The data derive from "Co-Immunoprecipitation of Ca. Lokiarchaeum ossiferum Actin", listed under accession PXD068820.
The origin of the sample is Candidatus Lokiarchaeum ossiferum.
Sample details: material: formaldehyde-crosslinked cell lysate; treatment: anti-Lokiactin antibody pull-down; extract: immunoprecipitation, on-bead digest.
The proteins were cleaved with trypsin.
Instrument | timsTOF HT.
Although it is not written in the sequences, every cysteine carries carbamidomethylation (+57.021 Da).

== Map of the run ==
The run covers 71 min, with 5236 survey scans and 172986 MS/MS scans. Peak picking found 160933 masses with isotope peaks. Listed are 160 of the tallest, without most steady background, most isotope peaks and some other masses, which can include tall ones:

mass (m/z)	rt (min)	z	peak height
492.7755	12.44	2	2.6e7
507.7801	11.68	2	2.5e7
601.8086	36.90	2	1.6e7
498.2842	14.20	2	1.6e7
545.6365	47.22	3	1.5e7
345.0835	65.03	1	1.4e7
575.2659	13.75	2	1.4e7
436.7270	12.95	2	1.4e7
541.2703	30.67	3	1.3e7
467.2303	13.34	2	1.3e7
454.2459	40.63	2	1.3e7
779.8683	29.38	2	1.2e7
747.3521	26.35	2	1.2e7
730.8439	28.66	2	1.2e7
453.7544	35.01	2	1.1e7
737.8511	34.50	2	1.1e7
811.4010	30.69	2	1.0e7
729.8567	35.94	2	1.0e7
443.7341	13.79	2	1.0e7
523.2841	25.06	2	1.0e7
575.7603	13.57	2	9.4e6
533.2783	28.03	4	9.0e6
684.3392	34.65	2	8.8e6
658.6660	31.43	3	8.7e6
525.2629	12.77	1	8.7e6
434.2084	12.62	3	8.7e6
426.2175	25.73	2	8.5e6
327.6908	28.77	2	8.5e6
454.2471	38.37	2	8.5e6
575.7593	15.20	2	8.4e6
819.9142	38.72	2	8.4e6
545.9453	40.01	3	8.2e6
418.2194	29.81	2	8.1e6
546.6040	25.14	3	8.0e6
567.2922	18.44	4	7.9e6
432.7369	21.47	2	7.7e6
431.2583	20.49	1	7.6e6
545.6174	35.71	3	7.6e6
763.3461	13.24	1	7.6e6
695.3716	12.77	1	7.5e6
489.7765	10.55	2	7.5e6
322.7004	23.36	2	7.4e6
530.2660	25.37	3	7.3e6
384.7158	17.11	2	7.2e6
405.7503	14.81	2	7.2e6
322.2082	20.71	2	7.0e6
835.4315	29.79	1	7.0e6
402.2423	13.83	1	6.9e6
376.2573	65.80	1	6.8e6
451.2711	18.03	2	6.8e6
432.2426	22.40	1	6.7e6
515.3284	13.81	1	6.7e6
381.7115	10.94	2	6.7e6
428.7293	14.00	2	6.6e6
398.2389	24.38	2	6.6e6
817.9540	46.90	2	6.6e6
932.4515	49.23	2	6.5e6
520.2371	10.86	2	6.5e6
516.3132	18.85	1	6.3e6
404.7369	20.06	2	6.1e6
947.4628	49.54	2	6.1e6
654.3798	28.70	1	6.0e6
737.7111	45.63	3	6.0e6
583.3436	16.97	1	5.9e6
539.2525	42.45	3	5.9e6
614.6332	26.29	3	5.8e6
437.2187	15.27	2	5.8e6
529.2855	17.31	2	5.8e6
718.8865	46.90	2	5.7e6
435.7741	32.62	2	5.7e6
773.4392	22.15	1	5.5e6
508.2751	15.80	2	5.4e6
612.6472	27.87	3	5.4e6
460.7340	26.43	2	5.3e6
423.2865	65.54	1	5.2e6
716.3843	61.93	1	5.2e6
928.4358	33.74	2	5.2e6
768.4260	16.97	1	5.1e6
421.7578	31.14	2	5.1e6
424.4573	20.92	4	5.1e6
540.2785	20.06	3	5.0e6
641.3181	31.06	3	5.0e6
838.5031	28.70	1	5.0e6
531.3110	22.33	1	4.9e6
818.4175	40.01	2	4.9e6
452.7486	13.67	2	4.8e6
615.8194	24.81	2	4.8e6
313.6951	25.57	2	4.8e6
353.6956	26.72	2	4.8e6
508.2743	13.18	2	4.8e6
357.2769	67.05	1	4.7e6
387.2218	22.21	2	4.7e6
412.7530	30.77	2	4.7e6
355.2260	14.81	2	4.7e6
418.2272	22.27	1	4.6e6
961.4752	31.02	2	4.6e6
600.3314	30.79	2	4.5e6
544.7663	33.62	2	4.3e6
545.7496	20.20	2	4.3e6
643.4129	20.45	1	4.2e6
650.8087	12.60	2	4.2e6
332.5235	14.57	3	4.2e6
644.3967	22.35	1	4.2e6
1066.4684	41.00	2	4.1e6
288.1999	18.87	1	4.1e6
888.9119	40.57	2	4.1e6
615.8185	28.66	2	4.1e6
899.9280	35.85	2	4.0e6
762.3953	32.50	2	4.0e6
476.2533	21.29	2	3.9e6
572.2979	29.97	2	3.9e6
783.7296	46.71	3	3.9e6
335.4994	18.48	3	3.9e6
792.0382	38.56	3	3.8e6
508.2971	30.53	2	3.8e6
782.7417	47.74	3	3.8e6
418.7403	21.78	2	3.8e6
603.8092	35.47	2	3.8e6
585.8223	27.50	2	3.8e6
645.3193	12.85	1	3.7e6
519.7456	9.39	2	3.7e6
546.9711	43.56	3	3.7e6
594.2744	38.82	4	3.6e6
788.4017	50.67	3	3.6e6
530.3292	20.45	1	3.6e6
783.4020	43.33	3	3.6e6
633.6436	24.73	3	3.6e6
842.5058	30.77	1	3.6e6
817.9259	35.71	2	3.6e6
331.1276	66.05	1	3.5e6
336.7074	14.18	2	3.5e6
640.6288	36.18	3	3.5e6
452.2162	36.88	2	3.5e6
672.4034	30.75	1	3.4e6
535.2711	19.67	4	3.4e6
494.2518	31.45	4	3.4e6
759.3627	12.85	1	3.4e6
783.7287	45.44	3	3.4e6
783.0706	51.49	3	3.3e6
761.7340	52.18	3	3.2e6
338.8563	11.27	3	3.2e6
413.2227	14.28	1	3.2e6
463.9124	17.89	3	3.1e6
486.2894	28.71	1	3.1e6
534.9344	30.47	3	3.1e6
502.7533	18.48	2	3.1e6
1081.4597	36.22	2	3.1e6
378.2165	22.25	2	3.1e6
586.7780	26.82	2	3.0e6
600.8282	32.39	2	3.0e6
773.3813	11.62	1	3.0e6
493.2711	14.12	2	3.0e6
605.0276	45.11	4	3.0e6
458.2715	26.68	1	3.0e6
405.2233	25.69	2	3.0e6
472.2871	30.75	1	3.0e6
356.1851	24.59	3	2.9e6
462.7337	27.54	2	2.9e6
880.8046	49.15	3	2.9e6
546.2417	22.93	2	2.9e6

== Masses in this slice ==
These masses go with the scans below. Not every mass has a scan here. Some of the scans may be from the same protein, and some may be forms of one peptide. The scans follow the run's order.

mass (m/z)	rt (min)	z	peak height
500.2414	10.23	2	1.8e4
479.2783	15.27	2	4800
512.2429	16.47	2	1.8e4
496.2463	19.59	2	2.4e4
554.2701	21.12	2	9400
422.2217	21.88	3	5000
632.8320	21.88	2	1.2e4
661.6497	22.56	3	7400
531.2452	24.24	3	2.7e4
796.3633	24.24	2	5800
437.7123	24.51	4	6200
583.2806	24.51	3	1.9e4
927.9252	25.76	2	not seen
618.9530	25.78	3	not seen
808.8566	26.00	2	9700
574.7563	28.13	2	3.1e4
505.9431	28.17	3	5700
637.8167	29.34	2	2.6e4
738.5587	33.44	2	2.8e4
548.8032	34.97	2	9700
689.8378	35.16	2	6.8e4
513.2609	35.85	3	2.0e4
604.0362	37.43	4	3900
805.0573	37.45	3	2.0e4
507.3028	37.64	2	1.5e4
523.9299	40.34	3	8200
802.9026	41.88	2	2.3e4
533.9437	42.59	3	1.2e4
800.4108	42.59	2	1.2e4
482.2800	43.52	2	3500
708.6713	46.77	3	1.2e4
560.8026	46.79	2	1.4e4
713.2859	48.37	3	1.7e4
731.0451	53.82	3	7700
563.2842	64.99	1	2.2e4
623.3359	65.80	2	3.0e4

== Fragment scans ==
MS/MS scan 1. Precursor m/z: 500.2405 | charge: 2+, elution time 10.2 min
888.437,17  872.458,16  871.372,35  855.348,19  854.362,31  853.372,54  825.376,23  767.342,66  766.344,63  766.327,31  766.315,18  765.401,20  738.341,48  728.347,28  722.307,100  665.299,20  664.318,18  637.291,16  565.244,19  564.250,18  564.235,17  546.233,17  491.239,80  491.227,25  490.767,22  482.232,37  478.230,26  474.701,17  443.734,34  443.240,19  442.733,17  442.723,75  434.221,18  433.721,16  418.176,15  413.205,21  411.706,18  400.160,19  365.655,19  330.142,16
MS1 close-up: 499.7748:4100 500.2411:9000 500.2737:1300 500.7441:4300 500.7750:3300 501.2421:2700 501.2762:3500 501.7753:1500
Fragment ions: 418.176 -> b3-NH3 | 433.721 -> y7-H2O^2+ | 434.221 -> y7-NH3^2+ | 442.723 -> y7^2+ | 491.239 -> prec-H2O^2+ | 546.233 -> b4-H2O | 564.235 -> b4 | 637.291 -> a5 | 665.299 -> b5 | 728.347 -> y6 | 738.341 -> a6 | 766.344 -> b6 | 825.376 -> a7 | 853.372 -> b7
Ranked matches:
1. DRYETTSK (prob. 0.98)
From: Transcription regulator TrmB N-terminal domain-containing protein (NEF87_001274, A0ABY6HQY6)

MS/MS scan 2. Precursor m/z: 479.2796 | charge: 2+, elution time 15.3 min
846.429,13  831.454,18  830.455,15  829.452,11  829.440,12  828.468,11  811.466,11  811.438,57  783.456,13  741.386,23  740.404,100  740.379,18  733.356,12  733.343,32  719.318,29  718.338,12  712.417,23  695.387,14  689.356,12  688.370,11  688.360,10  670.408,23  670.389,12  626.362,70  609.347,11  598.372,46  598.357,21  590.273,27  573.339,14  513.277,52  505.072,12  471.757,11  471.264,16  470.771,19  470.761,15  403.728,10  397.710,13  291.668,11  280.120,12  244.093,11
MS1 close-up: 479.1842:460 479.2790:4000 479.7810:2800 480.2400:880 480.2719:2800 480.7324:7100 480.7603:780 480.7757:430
Fragment ions: 397.710 -> b7-NH3^2+ | 470.761 -> prec-NH3^2+ | 471.264 -> prec-NH3^2+ 13C | 513.277 -> b4 | 573.339 -> y5 | 626.362 -> b5 | 688.360 -> y6 | 740.404 -> b6 | 811.438 -> b7
Ranked matches:
1. LRDQINAK (prob. 0.99)
From: Transcription regulator TrmB N-terminal domain-containing protein (NEF87_001274, A0ABY6HQY6)

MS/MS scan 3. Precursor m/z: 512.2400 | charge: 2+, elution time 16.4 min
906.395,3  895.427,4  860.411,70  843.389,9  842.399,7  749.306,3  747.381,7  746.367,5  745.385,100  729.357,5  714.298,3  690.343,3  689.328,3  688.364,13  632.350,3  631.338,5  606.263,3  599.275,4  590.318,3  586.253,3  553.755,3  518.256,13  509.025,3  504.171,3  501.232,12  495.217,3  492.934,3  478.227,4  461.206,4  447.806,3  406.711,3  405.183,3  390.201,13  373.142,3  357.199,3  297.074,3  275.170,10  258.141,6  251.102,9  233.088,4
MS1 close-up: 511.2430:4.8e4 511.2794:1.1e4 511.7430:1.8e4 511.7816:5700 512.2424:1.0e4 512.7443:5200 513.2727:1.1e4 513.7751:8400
Fragment ions: 251.102 -> a2 | 258.141 -> y2-NH3 | 275.170 -> y2 | 390.201 -> y3 | 501.232 -> y4-NH3 | 518.256 -> y4 | 631.338 -> y5 | 688.364 -> y6 | 745.385 -> y7 | 749.306 -> b7 | 842.399 -> y8-H2O | 843.389 -> y8-NH3 | 860.411 -> y8
Ranked matches:
1. YDGGIQDQK (prob. 0.99)
From: Transcription regulator TrmB N-terminal domain-containing protein (NEF87_001274, A0ABY6HQY6)

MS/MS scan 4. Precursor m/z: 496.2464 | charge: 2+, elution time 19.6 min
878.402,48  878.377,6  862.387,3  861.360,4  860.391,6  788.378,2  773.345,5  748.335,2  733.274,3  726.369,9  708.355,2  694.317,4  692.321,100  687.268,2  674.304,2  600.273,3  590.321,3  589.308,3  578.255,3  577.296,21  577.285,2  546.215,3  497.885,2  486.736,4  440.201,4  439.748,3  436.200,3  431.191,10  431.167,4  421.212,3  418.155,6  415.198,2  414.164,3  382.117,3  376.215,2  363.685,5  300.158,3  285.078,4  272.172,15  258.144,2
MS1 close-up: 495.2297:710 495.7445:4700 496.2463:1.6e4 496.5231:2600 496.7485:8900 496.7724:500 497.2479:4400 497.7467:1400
Fragment ions: 258.144 -> y2-NH3 | 272.172 -> a2 | 376.215 -> y3 | 415.198 -> b3 | 418.155 -> int(DSNT) | 431.191 -> y7-NH3^2+ | 577.296 -> y5 | 674.304 -> y6-H2O | 692.321 -> y6 | 860.391 -> y7-H2O | 878.402 -> y7
Ranked matches:
1. IWDSNTQK (prob. 0.95)
From: Transcription regulator TrmB N-terminal domain-containing protein (NEF87_001274, A0ABY6HQY6)

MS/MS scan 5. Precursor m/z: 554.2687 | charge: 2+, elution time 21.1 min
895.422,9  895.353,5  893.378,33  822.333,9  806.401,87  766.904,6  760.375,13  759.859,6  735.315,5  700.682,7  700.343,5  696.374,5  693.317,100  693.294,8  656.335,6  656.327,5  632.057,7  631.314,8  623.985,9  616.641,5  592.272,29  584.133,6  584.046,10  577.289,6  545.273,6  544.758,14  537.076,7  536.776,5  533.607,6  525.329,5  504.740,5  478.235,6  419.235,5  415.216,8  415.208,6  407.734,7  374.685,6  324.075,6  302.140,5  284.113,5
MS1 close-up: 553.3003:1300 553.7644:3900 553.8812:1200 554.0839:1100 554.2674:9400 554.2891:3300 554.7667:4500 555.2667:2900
Fragment ions: 302.140 -> b3 | 415.216 -> b4 | 545.273 -> prec-H2O^2+ | 592.272 -> y5 | 693.317 -> y6 | 806.401 -> y7
Ranked matches:
1. DSVLTDQSSR (prob. 0.90)
From: Transcription regulator TrmB N-terminal domain-containing protein (NEF87_001274, A0ABY6HQY6)

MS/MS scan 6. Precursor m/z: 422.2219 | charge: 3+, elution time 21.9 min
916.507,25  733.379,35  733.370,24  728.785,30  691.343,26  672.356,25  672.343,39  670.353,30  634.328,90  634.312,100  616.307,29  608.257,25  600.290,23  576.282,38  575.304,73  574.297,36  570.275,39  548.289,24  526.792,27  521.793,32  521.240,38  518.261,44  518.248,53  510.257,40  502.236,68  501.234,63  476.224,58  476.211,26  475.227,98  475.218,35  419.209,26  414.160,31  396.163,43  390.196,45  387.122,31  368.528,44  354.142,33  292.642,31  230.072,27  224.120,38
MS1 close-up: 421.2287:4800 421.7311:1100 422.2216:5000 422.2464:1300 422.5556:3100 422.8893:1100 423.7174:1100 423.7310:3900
Fragment ions: 390.196 -> y3 | 501.234 -> y4-NH3 | 518.261 -> y4 | 576.282 -> y10^2+ | 616.307 -> b6-H2O | 634.312 -> b6 | 670.353 -> y6-H2O
Ranked matches:
1. LKYDGGIQDQK (prob. 0.90)
From: Transcription regulator TrmB N-terminal domain-containing protein (NEF87_001274, A0ABY6HQY6)

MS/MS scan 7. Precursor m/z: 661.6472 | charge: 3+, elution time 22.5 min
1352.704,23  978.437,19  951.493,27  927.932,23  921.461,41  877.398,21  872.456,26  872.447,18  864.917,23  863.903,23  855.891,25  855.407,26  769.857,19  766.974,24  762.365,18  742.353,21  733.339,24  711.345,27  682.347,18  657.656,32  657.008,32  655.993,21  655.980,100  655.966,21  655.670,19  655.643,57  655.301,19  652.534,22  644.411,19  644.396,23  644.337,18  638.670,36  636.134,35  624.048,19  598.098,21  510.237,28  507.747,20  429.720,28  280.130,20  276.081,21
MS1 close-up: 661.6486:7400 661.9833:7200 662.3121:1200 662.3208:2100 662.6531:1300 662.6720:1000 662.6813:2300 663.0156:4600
Fragment ions: 429.720 -> b7-H2O^2+ | 655.643 -> prec-H2O^3+ | 655.980 -> prec-NH3^3+ | 711.345 -> b12^2+ | 733.339 -> y13-H2O^2+ | 742.353 -> y13^2+ | 762.365 -> y7 | 877.398 -> y8 | 927.932 -> y16^2+ | 978.437 -> y9
Ranked matches:
1. KNQEFKTETDSLDGDQK (prob. 0.90)
From: Transcription regulator TrmB N-terminal domain-containing protein (NEF87_001274, A0ABY6HQY6)

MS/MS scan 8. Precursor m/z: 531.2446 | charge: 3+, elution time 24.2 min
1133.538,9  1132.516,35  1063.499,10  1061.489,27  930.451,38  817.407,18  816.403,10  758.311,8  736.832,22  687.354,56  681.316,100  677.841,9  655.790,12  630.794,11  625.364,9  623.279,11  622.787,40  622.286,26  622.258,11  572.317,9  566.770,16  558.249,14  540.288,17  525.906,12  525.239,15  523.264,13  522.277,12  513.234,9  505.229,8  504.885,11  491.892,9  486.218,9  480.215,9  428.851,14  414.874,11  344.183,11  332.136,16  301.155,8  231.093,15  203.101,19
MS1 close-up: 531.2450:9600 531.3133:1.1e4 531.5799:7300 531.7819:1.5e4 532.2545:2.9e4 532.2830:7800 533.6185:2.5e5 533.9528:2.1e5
Fragment ions: 203.101 -> a2 | 231.093 -> b2 | 344.183 -> y5^2+ | 513.234 -> b5-H2O | 522.277 -> y4-H2O | 523.264 -> y4-NH3 | 525.239 -> prec-H2O^3+ | 540.288 -> y4 | 558.249 -> y9-NH3^2+ | 566.770 -> y9^2+ | 622.286 -> y10-NH3^2+ | 630.794 -> y10^2+ | 681.316 -> y11^2+ | 687.354 -> y5 | 736.832 -> y12-H2O^2+ | 758.311 -> b7-H2O | 816.403 -> y6 | 930.451 -> y7 | 1061.489 -> y8 | 1132.516 -> y9
Ranked matches:
1. TETQAMNEFQHQK (prob. 0.99)
From: Transcription regulator TrmB N-terminal domain-containing protein (NEF87_001274, A0ABY6HQY6)

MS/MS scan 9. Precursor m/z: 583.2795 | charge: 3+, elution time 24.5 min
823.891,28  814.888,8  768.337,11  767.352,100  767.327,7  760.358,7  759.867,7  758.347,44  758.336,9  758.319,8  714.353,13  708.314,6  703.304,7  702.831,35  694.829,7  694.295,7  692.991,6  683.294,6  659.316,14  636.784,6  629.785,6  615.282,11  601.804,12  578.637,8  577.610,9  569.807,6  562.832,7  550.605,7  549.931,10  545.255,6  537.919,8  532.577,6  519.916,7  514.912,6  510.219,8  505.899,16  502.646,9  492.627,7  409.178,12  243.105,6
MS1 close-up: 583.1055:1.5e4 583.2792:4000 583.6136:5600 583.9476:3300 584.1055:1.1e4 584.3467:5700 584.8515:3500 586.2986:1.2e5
Fragment ions: 545.255 -> y9^2+ | 577.610 -> prec-NH3^3+ | 601.804 -> y10^2+ | 615.282 -> y5 | 659.316 -> b6 | 702.831 -> y12^2+ | 714.353 -> y6 | 758.347 -> y13-H2O^2+ | 767.352 -> y13^2+ | 814.888 -> y14-H2O^2+ | 823.891 -> y14^2+
Ranked matches:
1. TLESDLHTHVDTHDK (prob. 0.99)
From: Transcription regulator TrmB N-terminal domain-containing protein (NEF87_001274, A0ABY6HQY6)

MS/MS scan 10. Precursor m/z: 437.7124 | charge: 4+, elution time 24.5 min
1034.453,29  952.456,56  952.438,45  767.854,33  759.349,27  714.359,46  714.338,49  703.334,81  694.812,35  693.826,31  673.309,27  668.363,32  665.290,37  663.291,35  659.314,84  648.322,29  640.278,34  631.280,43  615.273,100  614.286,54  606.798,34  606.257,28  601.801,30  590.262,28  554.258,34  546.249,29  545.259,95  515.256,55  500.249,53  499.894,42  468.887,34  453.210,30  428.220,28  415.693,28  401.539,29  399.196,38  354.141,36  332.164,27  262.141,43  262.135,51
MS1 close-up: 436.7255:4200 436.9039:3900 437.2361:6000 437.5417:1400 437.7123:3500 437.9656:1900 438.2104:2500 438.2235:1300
The same neutral mass as scan 9, in a different charge state and at about the same time. The peaks in common include that scan's b6, y5, y6, y9^2+ and y10^2+.
Fragment ions: 262.141 -> y2 | 354.141 -> int(DTH) | 399.196 -> y3 | 401.539 -> y10^3+ | 453.210 -> int(SDLH) | 468.887 -> y12^3+ | 500.249 -> y4 | 545.259 -> y9^2+ | 546.249 -> b5 | 601.801 -> y10^2+ | 615.273 -> y5 | 659.314 -> b6 | 693.826 -> y12-H2O^2+ | 714.338 -> y6 | 952.456 -> y8
Ranked matches:
1. TLESDLHTHVDTHDK (prob. 0.99)
From: Transcription regulator TrmB N-terminal domain-containing protein (NEF87_001274, A0ABY6HQY6)

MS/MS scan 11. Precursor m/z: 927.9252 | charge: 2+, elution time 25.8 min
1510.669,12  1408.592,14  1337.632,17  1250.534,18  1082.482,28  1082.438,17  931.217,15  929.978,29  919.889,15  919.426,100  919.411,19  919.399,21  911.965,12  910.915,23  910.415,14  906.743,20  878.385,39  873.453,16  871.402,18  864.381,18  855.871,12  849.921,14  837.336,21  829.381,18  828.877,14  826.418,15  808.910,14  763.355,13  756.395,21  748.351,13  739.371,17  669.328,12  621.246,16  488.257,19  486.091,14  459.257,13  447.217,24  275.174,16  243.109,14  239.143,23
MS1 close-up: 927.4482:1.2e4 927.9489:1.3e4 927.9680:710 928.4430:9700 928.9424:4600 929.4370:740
Fragment ions: 243.109 -> b2 | 275.174 -> y2 | 447.217 -> y4 | 748.351 -> b6 | 919.411 -> prec-NH3^2+
Ranked matches:
1. NQEFKTETDSLDGDQK (prob. 0.90)
From: Transcription regulator TrmB N-terminal domain-containing protein (NEF87_001274, A0ABY6HQY6)

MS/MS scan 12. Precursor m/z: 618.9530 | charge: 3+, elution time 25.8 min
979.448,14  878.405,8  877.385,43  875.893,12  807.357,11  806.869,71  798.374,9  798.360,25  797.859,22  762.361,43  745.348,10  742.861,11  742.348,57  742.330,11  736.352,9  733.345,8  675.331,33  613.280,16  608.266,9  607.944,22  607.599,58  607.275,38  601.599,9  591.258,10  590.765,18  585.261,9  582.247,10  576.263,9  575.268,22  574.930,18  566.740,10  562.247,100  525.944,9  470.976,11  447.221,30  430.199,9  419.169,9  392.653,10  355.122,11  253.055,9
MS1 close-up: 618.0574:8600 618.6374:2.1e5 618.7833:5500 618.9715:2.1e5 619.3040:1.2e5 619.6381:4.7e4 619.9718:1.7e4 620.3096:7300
Compared with scan 7, this peptide measures about 128.08 Da lighter. The peaks in common include that scan's y7, y8 and y13^2+.
Fragment ions: 355.122 -> b3-NH3 | 447.221 -> y4 | 562.247 -> y5 | 582.247 -> b10-NH3^2+ | 590.765 -> b10^2+ | 613.280 -> prec-NH3^3+ | 675.331 -> y6 | 733.345 -> y13-H2O^2+ | 742.348 -> y13^2+ | 762.361 -> y7 | 797.859 -> y14-H2O^2+ | 798.360 -> y14-NH3^2+ | 806.869 -> y14^2+ | 877.385 -> y8
Ranked matches:
1. NQEFKTETDSLDGDQK (prob. 0.90)
From: Transcription regulator TrmB N-terminal domain-containing protein (NEF87_001274, A0ABY6HQY6)

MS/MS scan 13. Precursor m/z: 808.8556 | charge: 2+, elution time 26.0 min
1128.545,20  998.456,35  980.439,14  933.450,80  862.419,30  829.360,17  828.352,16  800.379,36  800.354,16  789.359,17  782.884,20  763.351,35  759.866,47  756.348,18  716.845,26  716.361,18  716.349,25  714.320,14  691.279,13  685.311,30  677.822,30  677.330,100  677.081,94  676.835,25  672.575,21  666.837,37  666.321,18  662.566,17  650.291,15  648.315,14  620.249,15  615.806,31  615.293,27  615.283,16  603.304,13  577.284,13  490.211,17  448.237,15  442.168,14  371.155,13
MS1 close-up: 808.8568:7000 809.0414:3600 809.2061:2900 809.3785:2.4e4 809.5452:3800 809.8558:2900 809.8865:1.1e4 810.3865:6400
Fragment ions: -
Ranked matches: no peptide assigned

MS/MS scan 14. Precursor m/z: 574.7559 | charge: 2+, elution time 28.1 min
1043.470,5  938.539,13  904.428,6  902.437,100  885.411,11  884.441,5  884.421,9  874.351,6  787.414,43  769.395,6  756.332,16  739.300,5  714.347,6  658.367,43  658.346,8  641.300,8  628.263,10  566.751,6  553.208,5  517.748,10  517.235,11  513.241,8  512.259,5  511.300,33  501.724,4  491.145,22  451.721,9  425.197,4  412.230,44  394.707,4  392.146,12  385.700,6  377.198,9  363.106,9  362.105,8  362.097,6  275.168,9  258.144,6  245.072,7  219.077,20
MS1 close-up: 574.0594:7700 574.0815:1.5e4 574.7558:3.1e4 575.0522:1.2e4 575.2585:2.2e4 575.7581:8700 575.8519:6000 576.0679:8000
Fragment ions: 219.077 -> a2 | 258.144 -> y2-NH3 | 275.168 -> y2 | 362.105 -> b3 | 385.700 -> y6-NH3^2+ | 392.146 -> int(DEF) | 412.230 -> y3 | 451.721 -> y7^2+ | 491.145 -> b4 | 511.300 -> y4 | 512.259 -> int(FVHQ) | 517.235 -> y8^2+ | 658.367 -> y5 | 769.395 -> y6-H2O | 787.414 -> y6 | 874.351 -> b7 | 884.421 -> y7-H2O | 885.411 -> y7-NH3 | 902.437 -> y7
Ranked matches:
1. DMDEFVHQK (prob. 0.99)
From: Transcription regulator TrmB N-terminal domain-containing protein (NEF87_001274, A0ABY6HQY6)

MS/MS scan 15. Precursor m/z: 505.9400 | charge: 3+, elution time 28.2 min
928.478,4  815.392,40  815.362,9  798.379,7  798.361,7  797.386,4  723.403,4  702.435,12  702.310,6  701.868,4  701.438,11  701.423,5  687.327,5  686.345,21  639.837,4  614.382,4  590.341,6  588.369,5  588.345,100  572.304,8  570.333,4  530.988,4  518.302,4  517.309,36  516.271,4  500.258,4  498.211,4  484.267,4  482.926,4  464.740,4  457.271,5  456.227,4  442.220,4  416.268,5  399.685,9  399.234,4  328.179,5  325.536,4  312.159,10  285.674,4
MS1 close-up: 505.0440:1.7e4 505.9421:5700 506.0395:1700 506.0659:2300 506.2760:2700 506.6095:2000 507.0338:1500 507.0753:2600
Fragment ions: 285.674 -> y5-H2O^2+ | 399.234 -> y3-NH3 | 399.685 -> b8-NH3^2+ | 456.227 -> b9-NH3^2+ | 464.740 -> b9^2+ | 500.258 -> b10^2+ | 516.271 -> y9^2+ | 517.309 -> y4 | 570.333 -> y5-H2O | 572.304 -> b6 | 588.345 -> y5 | 686.345 -> b7 | 701.438 -> y6 | 701.868 -> y13^2+ | 797.386 -> b8-H2O | 798.361 -> b8-NH3 | 815.392 -> b8 | 928.478 -> b9
Ranked matches:
1. IKGDASNEIATQIR (prob. 0.99)
From: Transcription regulator TrmB N-terminal domain-containing protein (NEF87_001274, A0ABY6HQY6)

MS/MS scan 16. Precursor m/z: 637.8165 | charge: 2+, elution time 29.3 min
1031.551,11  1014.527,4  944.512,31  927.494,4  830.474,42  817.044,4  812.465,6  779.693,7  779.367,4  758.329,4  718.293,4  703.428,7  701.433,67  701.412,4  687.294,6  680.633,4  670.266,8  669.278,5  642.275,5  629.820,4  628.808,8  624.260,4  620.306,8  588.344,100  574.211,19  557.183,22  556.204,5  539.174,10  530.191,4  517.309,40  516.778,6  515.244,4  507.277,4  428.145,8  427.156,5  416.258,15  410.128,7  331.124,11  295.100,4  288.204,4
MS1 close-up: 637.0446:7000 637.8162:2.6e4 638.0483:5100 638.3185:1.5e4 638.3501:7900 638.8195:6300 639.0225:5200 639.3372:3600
Compared with scan 15, this peptide measures about 241.18 Da lighter. Recurring here: scan 15's y4, y5 and y6. Shifted by that mass: that scan's b6 to 331.124 (b4 here), b8 to 574.211 (b6 here), b9 to 687.294 (b7 here).
Fragment ions: 288.204 -> y2 | 331.124 -> b4 | 416.258 -> y3 | 427.156 -> b5-H2O | 428.145 -> b5-NH3 | 507.277 -> y9-H2O^2+ | 517.309 -> y4 | 556.204 -> b6-H2O | 557.183 -> b6-NH3 | 574.211 -> b6 | 588.344 -> y5 | 628.808 -> prec-H2O^2+ | 669.278 -> b7-H2O | 670.266 -> b7-NH3 | 687.294 -> b7 | 701.433 -> y6 | 758.329 -> b8 | 812.465 -> y7-H2O | 830.474 -> y7 | 927.494 -> y8-NH3 | 944.512 -> y8 | 1014.527 -> y9-NH3 | 1031.551 -> y9
Ranked matches:
1. GDASNEIATQIR (prob. 0.99)
From: Transcription regulator TrmB N-terminal domain-containing protein (NEF87_001274, A0ABY6HQY6)

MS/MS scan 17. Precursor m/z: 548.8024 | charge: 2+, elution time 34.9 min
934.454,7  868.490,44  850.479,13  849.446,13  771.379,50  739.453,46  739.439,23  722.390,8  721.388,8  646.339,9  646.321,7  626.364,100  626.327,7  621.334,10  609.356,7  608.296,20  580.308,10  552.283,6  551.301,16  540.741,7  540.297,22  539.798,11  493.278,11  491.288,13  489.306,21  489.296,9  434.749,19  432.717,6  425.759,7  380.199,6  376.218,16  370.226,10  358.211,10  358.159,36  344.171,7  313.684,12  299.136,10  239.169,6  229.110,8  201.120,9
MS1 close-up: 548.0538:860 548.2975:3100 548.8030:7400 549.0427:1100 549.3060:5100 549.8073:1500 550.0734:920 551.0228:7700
Fragment ions: 201.120 -> a2 | 313.684 -> y5^2+ | 358.159 -> b3 | 358.211 -> y3-H2O | 370.226 -> y6^2+ | 376.218 -> y3 | 434.749 -> y7^2+ | 489.306 -> y4 | 491.288 -> y8^2+ | 493.278 -> int(LELH) | 539.798 -> prec-H2O^2+ | 540.297 -> prec-NH3^2+ | 580.308 -> a5 | 608.296 -> b5 | 626.364 -> y5 | 721.388 -> b6 | 739.453 -> y6 | 849.446 -> b7 | 850.479 -> y7-H2O | 868.490 -> y7
Ranked matches:
1. DLELHLQTK (prob. 0.99)
From: Transcription regulator TrmB N-terminal domain-containing protein (NEF87_001274, A0ABY6HQY6)

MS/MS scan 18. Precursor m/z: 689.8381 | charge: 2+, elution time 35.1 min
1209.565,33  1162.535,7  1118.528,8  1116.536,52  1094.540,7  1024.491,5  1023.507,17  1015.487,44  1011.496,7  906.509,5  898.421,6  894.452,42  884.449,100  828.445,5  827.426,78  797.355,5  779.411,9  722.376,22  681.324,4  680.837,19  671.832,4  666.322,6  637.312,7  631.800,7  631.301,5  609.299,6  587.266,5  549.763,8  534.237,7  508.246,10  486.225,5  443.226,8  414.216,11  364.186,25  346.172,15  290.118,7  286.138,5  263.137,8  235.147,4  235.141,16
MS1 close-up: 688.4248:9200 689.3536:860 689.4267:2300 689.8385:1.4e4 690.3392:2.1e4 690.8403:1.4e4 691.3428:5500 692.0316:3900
Fragment ions: 235.147 -> a2 | 263.137 -> b2 | 290.118 -> int(TMG) | 346.172 -> b3-H2O | 364.186 -> b3 | 414.216 -> y7^2+ | 508.246 -> y9^2+ | 534.237 -> b5-H2O | 549.763 -> y10-H2O^2+ | 609.299 -> int(PPREE) | 637.312 -> b11^2+ | 680.837 -> prec-H2O^2+ | 681.324 -> prec-NH3^2+ | 827.426 -> y7 | 884.449 -> y8 | 1015.487 -> y9 | 1116.536 -> y10
Ranked matches:
1. VYTMGPPREELS (prob. 0.90)

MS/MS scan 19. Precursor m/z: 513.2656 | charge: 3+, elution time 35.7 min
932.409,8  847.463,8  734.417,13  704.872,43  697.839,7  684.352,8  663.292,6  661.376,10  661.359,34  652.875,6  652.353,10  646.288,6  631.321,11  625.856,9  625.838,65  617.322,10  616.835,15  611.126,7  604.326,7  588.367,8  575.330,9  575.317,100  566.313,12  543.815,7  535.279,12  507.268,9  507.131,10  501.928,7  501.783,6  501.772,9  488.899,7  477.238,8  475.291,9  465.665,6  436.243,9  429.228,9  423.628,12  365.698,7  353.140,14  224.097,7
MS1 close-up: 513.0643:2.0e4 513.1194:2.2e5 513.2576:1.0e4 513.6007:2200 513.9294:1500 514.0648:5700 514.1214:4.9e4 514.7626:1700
Fragment ions: 475.291 -> y4 | 501.783 -> y8^2+ | 507.268 -> prec-H2O^3+ | 566.313 -> y9-H2O^2+ | 575.317 -> y9^2+ | 588.367 -> y5 | 616.835 -> y10-H2O^2+ | 617.322 -> y10-NH3^2+ | 625.838 -> y10^2+ | 652.353 -> y11-H2O^2+ | 661.359 -> y11^2+ | 704.872 -> y12^2+ | 932.409 -> b8-H2O
Ranked matches:
1. ESATFREEISQIK (prob. 0.99)
From: Transcription regulator TrmB N-terminal domain-containing protein (NEF87_001274, A0ABY6HQY6)

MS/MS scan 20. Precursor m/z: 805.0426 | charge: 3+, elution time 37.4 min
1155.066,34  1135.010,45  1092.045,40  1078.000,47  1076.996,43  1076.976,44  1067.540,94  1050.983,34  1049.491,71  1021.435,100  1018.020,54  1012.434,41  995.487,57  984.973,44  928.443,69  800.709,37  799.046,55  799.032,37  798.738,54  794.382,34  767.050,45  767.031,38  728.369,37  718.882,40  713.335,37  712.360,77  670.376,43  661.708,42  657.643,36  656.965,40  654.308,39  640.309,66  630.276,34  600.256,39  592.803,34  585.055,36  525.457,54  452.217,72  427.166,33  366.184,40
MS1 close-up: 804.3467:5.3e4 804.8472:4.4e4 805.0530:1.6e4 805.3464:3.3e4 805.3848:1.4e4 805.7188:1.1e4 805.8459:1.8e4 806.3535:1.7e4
Fragment ions: 640.309 -> y10^2+ | 799.032 -> prec-H2O^3+ | 984.973 -> y16^2+ | 995.487 -> y8-H2O | 1049.491 -> y17^2+ | 1076.976 -> b18^2+
Ranked matches:
1. DSLENSLHTHHEEYEFAINK (prob. 0.60)
2. other (prob. 0.40)
From: Transcription regulator TrmB N-terminal domain-containing protein (NEF87_001274, A0ABY6HQY6), if the peptide is right

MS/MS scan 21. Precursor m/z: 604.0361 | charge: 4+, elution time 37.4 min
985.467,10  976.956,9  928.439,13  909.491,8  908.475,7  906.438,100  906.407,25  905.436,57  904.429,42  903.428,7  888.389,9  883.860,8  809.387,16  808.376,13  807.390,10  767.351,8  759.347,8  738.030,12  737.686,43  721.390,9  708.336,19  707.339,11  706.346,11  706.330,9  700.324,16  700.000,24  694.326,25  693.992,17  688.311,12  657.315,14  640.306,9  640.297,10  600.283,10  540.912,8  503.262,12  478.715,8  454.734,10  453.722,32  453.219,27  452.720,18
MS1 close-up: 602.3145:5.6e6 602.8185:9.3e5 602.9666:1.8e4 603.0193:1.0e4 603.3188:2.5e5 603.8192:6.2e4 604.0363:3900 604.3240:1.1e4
Fragment ions: 640.306 -> y10^2+ | 700.000 -> y17^3+ | 700.324 -> y11-NH3^2+ | 721.390 -> y6 | 737.686 -> y18^3+ | 759.347 -> b7
Ranked matches:
1. DSLENSLHTHHEEYEFAINK (prob. 0.90)
From: Transcription regulator TrmB N-terminal domain-containing protein (NEF87_001274, A0ABY6HQY6)

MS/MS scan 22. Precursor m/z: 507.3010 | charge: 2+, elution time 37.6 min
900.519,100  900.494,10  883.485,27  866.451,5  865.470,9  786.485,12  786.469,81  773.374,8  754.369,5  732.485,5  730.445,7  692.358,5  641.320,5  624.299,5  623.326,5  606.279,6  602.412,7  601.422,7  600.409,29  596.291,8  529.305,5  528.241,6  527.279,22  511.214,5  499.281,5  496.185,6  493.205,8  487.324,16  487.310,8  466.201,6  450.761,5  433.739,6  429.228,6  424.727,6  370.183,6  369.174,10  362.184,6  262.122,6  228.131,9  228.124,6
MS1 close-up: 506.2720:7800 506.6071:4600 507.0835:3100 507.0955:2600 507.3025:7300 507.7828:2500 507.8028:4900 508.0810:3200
Fragment ions: 228.131 -> b2 | 450.761 -> y8^2+ | 487.324 -> y4 | 527.279 -> b5 | 600.409 -> y5 | 623.326 -> b6-H2O | 624.299 -> b6-NH3 | 641.320 -> b6 | 786.469 -> y7 | 883.485 -> y8-NH3 | 900.519 -> y8
Ranked matches:
1. INGEINLIK (prob. 0.99)
From: Transcription regulator TrmB N-terminal domain-containing protein (NEF87_001274, A0ABY6HQY6)

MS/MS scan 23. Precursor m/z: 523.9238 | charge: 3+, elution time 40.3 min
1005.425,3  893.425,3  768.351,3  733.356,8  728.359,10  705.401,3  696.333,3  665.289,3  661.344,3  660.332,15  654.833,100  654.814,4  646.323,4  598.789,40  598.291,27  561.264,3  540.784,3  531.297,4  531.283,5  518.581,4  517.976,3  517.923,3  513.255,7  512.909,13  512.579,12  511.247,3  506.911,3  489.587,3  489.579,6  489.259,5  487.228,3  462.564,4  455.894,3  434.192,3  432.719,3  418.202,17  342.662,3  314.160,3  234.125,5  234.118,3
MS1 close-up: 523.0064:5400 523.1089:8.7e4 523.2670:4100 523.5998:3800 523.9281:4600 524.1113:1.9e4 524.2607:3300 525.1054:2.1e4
Fragment ions: 234.125 -> a2 | 418.202 -> y3 | 511.247 -> b8-H2O^2+ | 517.923 -> prec-H2O^3+ | 531.283 -> y4 | 540.784 -> y8^2+ | 598.291 -> y9^2+ | 646.323 -> b5 | 654.833 -> y10^2+ | 660.332 -> y5 | 728.359 -> y11^2+ | 893.425 -> b7-NH3
Ranked matches:
1. NFLDRYTEIQDR (prob. 0.99)
From: Transcription regulator TrmB N-terminal domain-containing protein (NEF87_001274, A0ABY6HQY6)

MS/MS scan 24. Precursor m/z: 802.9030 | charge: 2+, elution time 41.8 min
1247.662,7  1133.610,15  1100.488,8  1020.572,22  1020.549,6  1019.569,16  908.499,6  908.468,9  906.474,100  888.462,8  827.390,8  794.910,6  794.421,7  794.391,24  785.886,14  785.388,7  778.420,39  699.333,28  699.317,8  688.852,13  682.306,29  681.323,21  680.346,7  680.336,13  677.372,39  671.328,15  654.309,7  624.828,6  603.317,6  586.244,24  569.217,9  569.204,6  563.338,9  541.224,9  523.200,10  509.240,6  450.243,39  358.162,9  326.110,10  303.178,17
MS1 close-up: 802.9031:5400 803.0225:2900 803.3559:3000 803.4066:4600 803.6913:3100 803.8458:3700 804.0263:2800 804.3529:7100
Fragment ions: 303.178 -> y3 | 358.162 -> b3 | 450.243 -> y4 | 563.338 -> y5 | 569.217 -> b5-NH3 | 586.244 -> b5 | 677.372 -> y6 | 680.336 -> y12-NH3^2+ | 681.323 -> b6-H2O | 682.306 -> b6-NH3 | 688.852 -> y12^2+ | 699.333 -> b6 | 778.420 -> y7 | 794.391 -> prec-NH3^2+ | 827.390 -> b7 | 888.462 -> y8-H2O | 906.474 -> y8 | 1019.569 -> y9 | 1133.610 -> y10 | 1247.662 -> y11
Ranked matches:
1. EVENNIQTNLFAGR (prob. 0.99)
From: Transcription regulator TrmB N-terminal domain-containing protein (NEF87_001274, A0ABY6HQY6)

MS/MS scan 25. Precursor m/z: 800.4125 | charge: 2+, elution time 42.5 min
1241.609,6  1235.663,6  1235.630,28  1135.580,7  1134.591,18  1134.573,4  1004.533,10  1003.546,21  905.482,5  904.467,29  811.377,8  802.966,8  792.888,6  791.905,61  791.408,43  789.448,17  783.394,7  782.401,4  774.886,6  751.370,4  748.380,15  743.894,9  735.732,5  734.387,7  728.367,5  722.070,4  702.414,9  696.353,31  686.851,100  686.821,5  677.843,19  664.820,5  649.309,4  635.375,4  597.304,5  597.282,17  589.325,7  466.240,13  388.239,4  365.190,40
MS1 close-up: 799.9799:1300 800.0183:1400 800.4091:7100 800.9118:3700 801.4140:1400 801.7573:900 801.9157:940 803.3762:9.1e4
Fragment ions: 365.190 -> b3 | 466.240 -> b4 | 589.325 -> y5 | 597.282 -> b5 | 677.843 -> y12-H2O^2+ | 686.851 -> y12^2+ | 696.353 -> b6 | 702.414 -> y6 | 734.387 -> y13-H2O^2+ | 789.448 -> y7 | 791.408 -> prec-H2O^2+ | 791.905 -> prec-NH3^2+ | 811.377 -> b7 | 904.467 -> y8 | 1003.546 -> y9 | 1134.591 -> y10 | 1235.630 -> y11
Ranked matches:
1. NLHTMVDSLNSQLK (prob. 0.99)
From: Transcription regulator TrmB N-terminal domain-containing protein (NEF87_001274, A0ABY6HQY6)

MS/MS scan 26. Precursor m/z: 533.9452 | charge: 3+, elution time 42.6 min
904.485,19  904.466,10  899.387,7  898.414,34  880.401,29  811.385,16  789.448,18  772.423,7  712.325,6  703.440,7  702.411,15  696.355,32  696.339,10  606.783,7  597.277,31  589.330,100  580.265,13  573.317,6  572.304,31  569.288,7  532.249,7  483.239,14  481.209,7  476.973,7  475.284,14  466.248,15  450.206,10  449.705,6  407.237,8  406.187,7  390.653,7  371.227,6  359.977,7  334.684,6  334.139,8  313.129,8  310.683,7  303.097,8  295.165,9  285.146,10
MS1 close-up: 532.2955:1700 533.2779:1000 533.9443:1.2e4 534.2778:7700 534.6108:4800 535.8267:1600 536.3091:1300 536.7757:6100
Same neutral mass as scan 25, at another charge and at about the same time. The peaks in common include that scan's b4, b5, b6, b7, y5, y6, y7 and y8.
Fragment ions: 295.165 -> y5^2+ | 371.227 -> y3-NH3 | 406.187 -> b7^2+ | 449.705 -> b8^2+ | 466.248 -> b4 | 475.284 -> y4 | 483.239 -> int(LHTM) | 569.288 -> a5 | 572.304 -> y5-NH3 | 580.265 -> b5-NH3 | 589.330 -> y5 | 597.277 -> b5 | 606.783 -> b11^2+ | 696.355 -> b6 | 702.411 -> y6 | 772.423 -> y7-NH3 | 789.448 -> y7 | 811.385 -> b7 | 880.401 -> b8-H2O | 898.414 -> b8 | 904.466 -> y8
Ranked matches:
1. NLHTMVDSLNSQLK (prob. 0.99)
From: Transcription regulator TrmB N-terminal domain-containing protein (NEF87_001274, A0ABY6HQY6)

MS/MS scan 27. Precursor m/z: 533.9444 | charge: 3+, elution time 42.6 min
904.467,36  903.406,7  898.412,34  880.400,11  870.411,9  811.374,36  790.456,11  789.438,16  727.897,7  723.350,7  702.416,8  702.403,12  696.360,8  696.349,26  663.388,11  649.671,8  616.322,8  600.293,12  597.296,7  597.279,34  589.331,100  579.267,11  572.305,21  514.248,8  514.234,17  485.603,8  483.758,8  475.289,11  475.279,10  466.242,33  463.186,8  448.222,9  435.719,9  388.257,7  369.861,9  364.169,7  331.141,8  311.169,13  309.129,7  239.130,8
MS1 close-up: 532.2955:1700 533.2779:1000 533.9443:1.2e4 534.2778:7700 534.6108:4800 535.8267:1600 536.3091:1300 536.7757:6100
The same neutral mass as scan 25, in a different charge state and at about the same time. Recurring here: that scan's b4, b5, b6, b7, y5, y6, y7 and y8.
Fragment ions: 388.257 -> y3 | 448.222 -> b4-H2O | 466.242 -> b4 | 475.289 -> y4 | 572.305 -> y5-NH3 | 579.267 -> b5-H2O | 589.331 -> y5 | 597.279 -> b5 | 696.349 -> b6 | 702.416 -> y6 | 789.438 -> y7 | 811.374 -> b7 | 870.411 -> a8 | 880.400 -> b8-H2O | 898.412 -> b8 | 904.467 -> y8
Ranked matches:
1. NLHTMVDSLNSQLK (prob. 0.99)
From: Transcription regulator TrmB N-terminal domain-containing protein (NEF87_001274, A0ABY6HQY6)

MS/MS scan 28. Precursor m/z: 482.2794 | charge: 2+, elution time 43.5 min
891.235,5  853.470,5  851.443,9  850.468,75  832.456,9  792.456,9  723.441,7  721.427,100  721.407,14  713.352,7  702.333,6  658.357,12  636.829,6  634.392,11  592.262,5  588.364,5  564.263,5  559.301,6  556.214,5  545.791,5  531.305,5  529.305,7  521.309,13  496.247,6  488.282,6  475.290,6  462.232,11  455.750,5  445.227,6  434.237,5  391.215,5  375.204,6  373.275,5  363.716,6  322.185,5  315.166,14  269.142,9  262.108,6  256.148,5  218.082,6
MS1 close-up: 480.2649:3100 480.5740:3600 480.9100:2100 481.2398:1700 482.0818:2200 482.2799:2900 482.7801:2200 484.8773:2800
Fragment ions: 315.166 -> int(SLN) | 375.204 -> int(LNF) | 462.232 -> int(SLNF) | 521.309 -> y4 | 634.392 -> y5 | 721.427 -> y6 | 832.456 -> y7-H2O | 850.468 -> y7
Ranked matches:
1. LESLNFIK (prob. 0.98)
From: Transcription regulator TrmB N-terminal domain-containing protein (NEF87_001274, A0ABY6HQY6)

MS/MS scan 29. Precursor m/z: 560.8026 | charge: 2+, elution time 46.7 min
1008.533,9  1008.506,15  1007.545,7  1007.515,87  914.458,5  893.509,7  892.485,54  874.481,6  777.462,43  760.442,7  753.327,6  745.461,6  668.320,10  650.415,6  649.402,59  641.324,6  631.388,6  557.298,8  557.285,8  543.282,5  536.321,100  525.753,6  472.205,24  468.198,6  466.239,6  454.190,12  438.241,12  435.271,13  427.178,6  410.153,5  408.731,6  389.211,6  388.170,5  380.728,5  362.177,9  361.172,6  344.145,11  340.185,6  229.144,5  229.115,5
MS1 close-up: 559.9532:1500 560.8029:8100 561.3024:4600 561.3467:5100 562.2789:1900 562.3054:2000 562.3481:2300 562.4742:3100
Fragment ions: 229.115 -> b2 | 344.145 -> b3 | 435.271 -> y3 | 454.190 -> b4-H2O | 472.205 -> b4 | 536.321 -> y4 | 631.388 -> y5-H2O | 649.402 -> y5 | 668.320 -> b6-H2O | 760.442 -> y6-NH3 | 777.462 -> y6 | 874.481 -> y7-H2O | 892.485 -> y7 | 1007.515 -> y8
Ranked matches:
1. LDDQITLFR (prob. 0.99)
From: Transcription regulator TrmB N-terminal domain-containing protein (NEF87_001274, A0ABY6HQY6)

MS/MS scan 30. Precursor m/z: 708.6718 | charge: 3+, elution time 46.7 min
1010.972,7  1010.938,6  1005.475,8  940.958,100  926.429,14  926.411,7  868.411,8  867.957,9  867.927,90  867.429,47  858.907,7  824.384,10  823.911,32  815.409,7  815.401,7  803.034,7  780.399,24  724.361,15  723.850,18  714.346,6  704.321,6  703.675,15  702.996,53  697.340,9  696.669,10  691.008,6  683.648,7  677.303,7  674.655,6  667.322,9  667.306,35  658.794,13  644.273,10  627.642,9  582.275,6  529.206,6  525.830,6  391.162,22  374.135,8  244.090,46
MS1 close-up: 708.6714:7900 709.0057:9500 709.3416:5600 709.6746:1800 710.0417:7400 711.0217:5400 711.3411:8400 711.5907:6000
Fragment ions: 244.090 -> b2 | 374.135 -> b3-NH3 | 391.162 -> b3 | 627.642 -> y18^3+ | 658.794 -> y13-NH3^2+ | 667.306 -> y13^2+ | 702.996 -> prec-NH3^3+ | 723.850 -> y14^2+ | 780.399 -> y15^2+ | 815.401 -> y16-NH3^2+ | 823.911 -> y16^2+ | 858.907 -> y17-NH3^2+ | 867.429 -> y17^2+ | 867.927 -> y17^2+ 13C | 926.429 -> y9 | 940.958 -> y18^2+ | 1005.475 -> y19^2+
Ranked matches:
1. NEFSSLLGNHVSNFDATSGK (prob. 0.90)
From: Transcription regulator TrmB N-terminal domain-containing protein (NEF87_001274, A0ABY6HQY6)

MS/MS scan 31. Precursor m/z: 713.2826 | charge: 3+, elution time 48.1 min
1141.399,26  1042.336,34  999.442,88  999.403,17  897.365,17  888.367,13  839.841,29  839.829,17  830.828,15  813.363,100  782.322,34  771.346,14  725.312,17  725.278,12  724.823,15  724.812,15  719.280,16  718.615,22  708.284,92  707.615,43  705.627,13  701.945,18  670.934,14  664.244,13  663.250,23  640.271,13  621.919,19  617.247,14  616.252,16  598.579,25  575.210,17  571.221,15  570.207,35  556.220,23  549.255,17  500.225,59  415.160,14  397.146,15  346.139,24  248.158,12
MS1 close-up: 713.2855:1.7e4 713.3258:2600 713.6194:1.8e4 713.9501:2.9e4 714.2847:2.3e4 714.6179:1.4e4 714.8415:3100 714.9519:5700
Fragment ions: -
Ranked matches: none found

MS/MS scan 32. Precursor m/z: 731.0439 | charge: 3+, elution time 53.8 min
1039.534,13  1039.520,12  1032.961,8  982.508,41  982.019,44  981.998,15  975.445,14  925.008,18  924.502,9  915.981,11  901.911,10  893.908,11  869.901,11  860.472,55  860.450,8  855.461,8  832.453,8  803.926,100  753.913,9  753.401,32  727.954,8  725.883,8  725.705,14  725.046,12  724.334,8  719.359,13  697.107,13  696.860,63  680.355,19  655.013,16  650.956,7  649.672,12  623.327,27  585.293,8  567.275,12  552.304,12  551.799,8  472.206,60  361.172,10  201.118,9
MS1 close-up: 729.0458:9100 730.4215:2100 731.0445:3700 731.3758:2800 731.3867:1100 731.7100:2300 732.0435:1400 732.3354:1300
Fragment ions: 472.206 -> b4 | 551.799 -> b9^2+ | 567.275 -> b5-H2O | 585.293 -> b5 | 623.327 -> y10^2+ | 655.013 -> y16^3+ | 680.355 -> b11^2+ | 696.860 -> y11^2+ | 719.359 -> y6 | 725.046 -> prec-H2O^3+ | 753.401 -> y12^2+ | 803.926 -> y13^2+ | 832.453 -> y7 | 860.472 -> y14^2+ | 915.981 -> y15-NH3^2+ | 924.502 -> y15^2+ | 925.008 -> y15^2+ 13C | 982.019 -> y16^2+ | 1039.520 -> y17^2+
Ranked matches:
1. LDDQITLFRQEIDEINTK (prob. 0.99)
From: Transcription regulator TrmB N-terminal domain-containing protein (NEF87_001274, A0ABY6HQY6)

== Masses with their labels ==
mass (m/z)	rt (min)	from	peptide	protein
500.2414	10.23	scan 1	DRYETTSK	Transcription regulator TrmB N-terminal domain-containing protein (A0ABY6HQY6)
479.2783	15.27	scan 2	LRDQINAK	Transcription regulator TrmB N-terminal domain-containing protein (A0ABY6HQY6)
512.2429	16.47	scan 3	YDGGIQDQK	Transcription regulator TrmB N-terminal domain-containing protein (A0ABY6HQY6)
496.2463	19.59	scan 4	IWDSNTQK	Transcription regulator TrmB N-terminal domain-containing protein (A0ABY6HQY6)
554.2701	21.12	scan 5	DSVLTDQSSR	Transcription regulator TrmB N-terminal domain-containing protein (A0ABY6HQY6)
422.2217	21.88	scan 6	LKYDGGIQDQK	Transcription regulator TrmB N-terminal domain-containing protein (A0ABY6HQY6)
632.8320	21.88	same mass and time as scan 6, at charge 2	LKYDGGIQDQK	Transcription regulator TrmB N-terminal domain-containing protein (A0ABY6HQY6)
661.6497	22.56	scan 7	KNQEFKTETDSLDGDQK	Transcription regulator TrmB N-terminal domain-containing protein (A0ABY6HQY6)
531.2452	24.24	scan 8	TETQAMNEFQHQK	Transcription regulator TrmB N-terminal domain-containing protein (A0ABY6HQY6)
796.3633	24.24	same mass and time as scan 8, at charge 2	TETQAMNEFQHQK	Transcription regulator TrmB N-terminal domain-containing protein (A0ABY6HQY6)
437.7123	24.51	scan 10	TLESDLHTHVDTHDK	Transcription regulator TrmB N-terminal domain-containing protein (A0ABY6HQY6)
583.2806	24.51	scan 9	TLESDLHTHVDTHDK	Transcription regulator TrmB N-terminal domain-containing protein (A0ABY6HQY6)
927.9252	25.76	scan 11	NQEFKTETDSLDGDQK	Transcription regulator TrmB N-terminal domain-containing protein (A0ABY6HQY6)
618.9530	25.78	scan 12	NQEFKTETDSLDGDQK	Transcription regulator TrmB N-terminal domain-containing protein (A0ABY6HQY6)
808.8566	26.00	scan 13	unlabelled	-
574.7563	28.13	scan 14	DMDEFVHQK	Transcription regulator TrmB N-terminal domain-containing protein (A0ABY6HQY6)
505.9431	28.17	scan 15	IKGDASNEIATQIR	Transcription regulator TrmB N-terminal domain-containing protein (A0ABY6HQY6)
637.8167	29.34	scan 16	GDASNEIATQIR	Transcription regulator TrmB N-terminal domain-containing protein (A0ABY6HQY6)
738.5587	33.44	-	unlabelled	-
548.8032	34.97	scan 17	DLELHLQTK	Transcription regulator TrmB N-terminal domain-containing protein (A0ABY6HQY6)
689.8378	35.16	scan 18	VYTMGPPREELS	-
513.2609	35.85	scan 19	ESATFREEISQIK	Transcription regulator TrmB N-terminal domain-containing protein (A0ABY6HQY6)
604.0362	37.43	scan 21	DSLENSLHTHHEEYEFAINK	Transcription regulator TrmB N-terminal domain-containing protein (A0ABY6HQY6)
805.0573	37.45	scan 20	DSLENSLHTHHEEYEFAINK (uncertain)	Transcription regulator TrmB N-terminal domain-containing protein (A0ABY6HQY6), if the peptide is right
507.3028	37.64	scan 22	INGEINLIK	Transcription regulator TrmB N-terminal domain-containing protein (A0ABY6HQY6)
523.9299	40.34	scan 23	NFLDRYTEIQDR	Transcription regulator TrmB N-terminal domain-containing protein (A0ABY6HQY6)
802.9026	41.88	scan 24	EVENNIQTNLFAGR	Transcription regulator TrmB N-terminal domain-containing protein (A0ABY6HQY6)
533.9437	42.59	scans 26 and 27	NLHTMVDSLNSQLK	Transcription regulator TrmB N-terminal domain-containing protein (A0ABY6HQY6)
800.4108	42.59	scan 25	NLHTMVDSLNSQLK	Transcription regulator TrmB N-terminal domain-containing protein (A0ABY6HQY6)
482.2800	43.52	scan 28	LESLNFIK	Transcription regulator TrmB N-terminal domain-containing protein (A0ABY6HQY6)
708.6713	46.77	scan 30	NEFSSLLGNHVSNFDATSGK	Transcription regulator TrmB N-terminal domain-containing protein (A0ABY6HQY6)
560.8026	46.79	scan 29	LDDQITLFR	Transcription regulator TrmB N-terminal domain-containing protein (A0ABY6HQY6)
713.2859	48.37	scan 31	unlabelled	-
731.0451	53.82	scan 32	LDDQITLFRQEIDEINTK	Transcription regulator TrmB N-terminal domain-containing protein (A0ABY6HQY6)
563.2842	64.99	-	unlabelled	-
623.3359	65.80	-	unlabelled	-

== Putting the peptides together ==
- Scans 1, 2, 3, 4, 5, 6, 7, 8, 9, 10, 11, 12, 14, 15, 16, 17, 19, 21, 22, 23, 24, 25, 26, 27, 28, 29, 30 and 32: 24 peptides of Transcription regulator TrmB N-terminal domain-containing protein (NEF87_001274, A0ABY6HQY6). These scans cover residues 57-64, 86-108, 206-219, 228-236, 242-264, 280-287, 316-329, 337-347, 414-441, 498-509, 550-566, 604-623, 657-670, 727-735, 740-748 and 758-788 of its 1050 residues. Scan 20 may belong here too.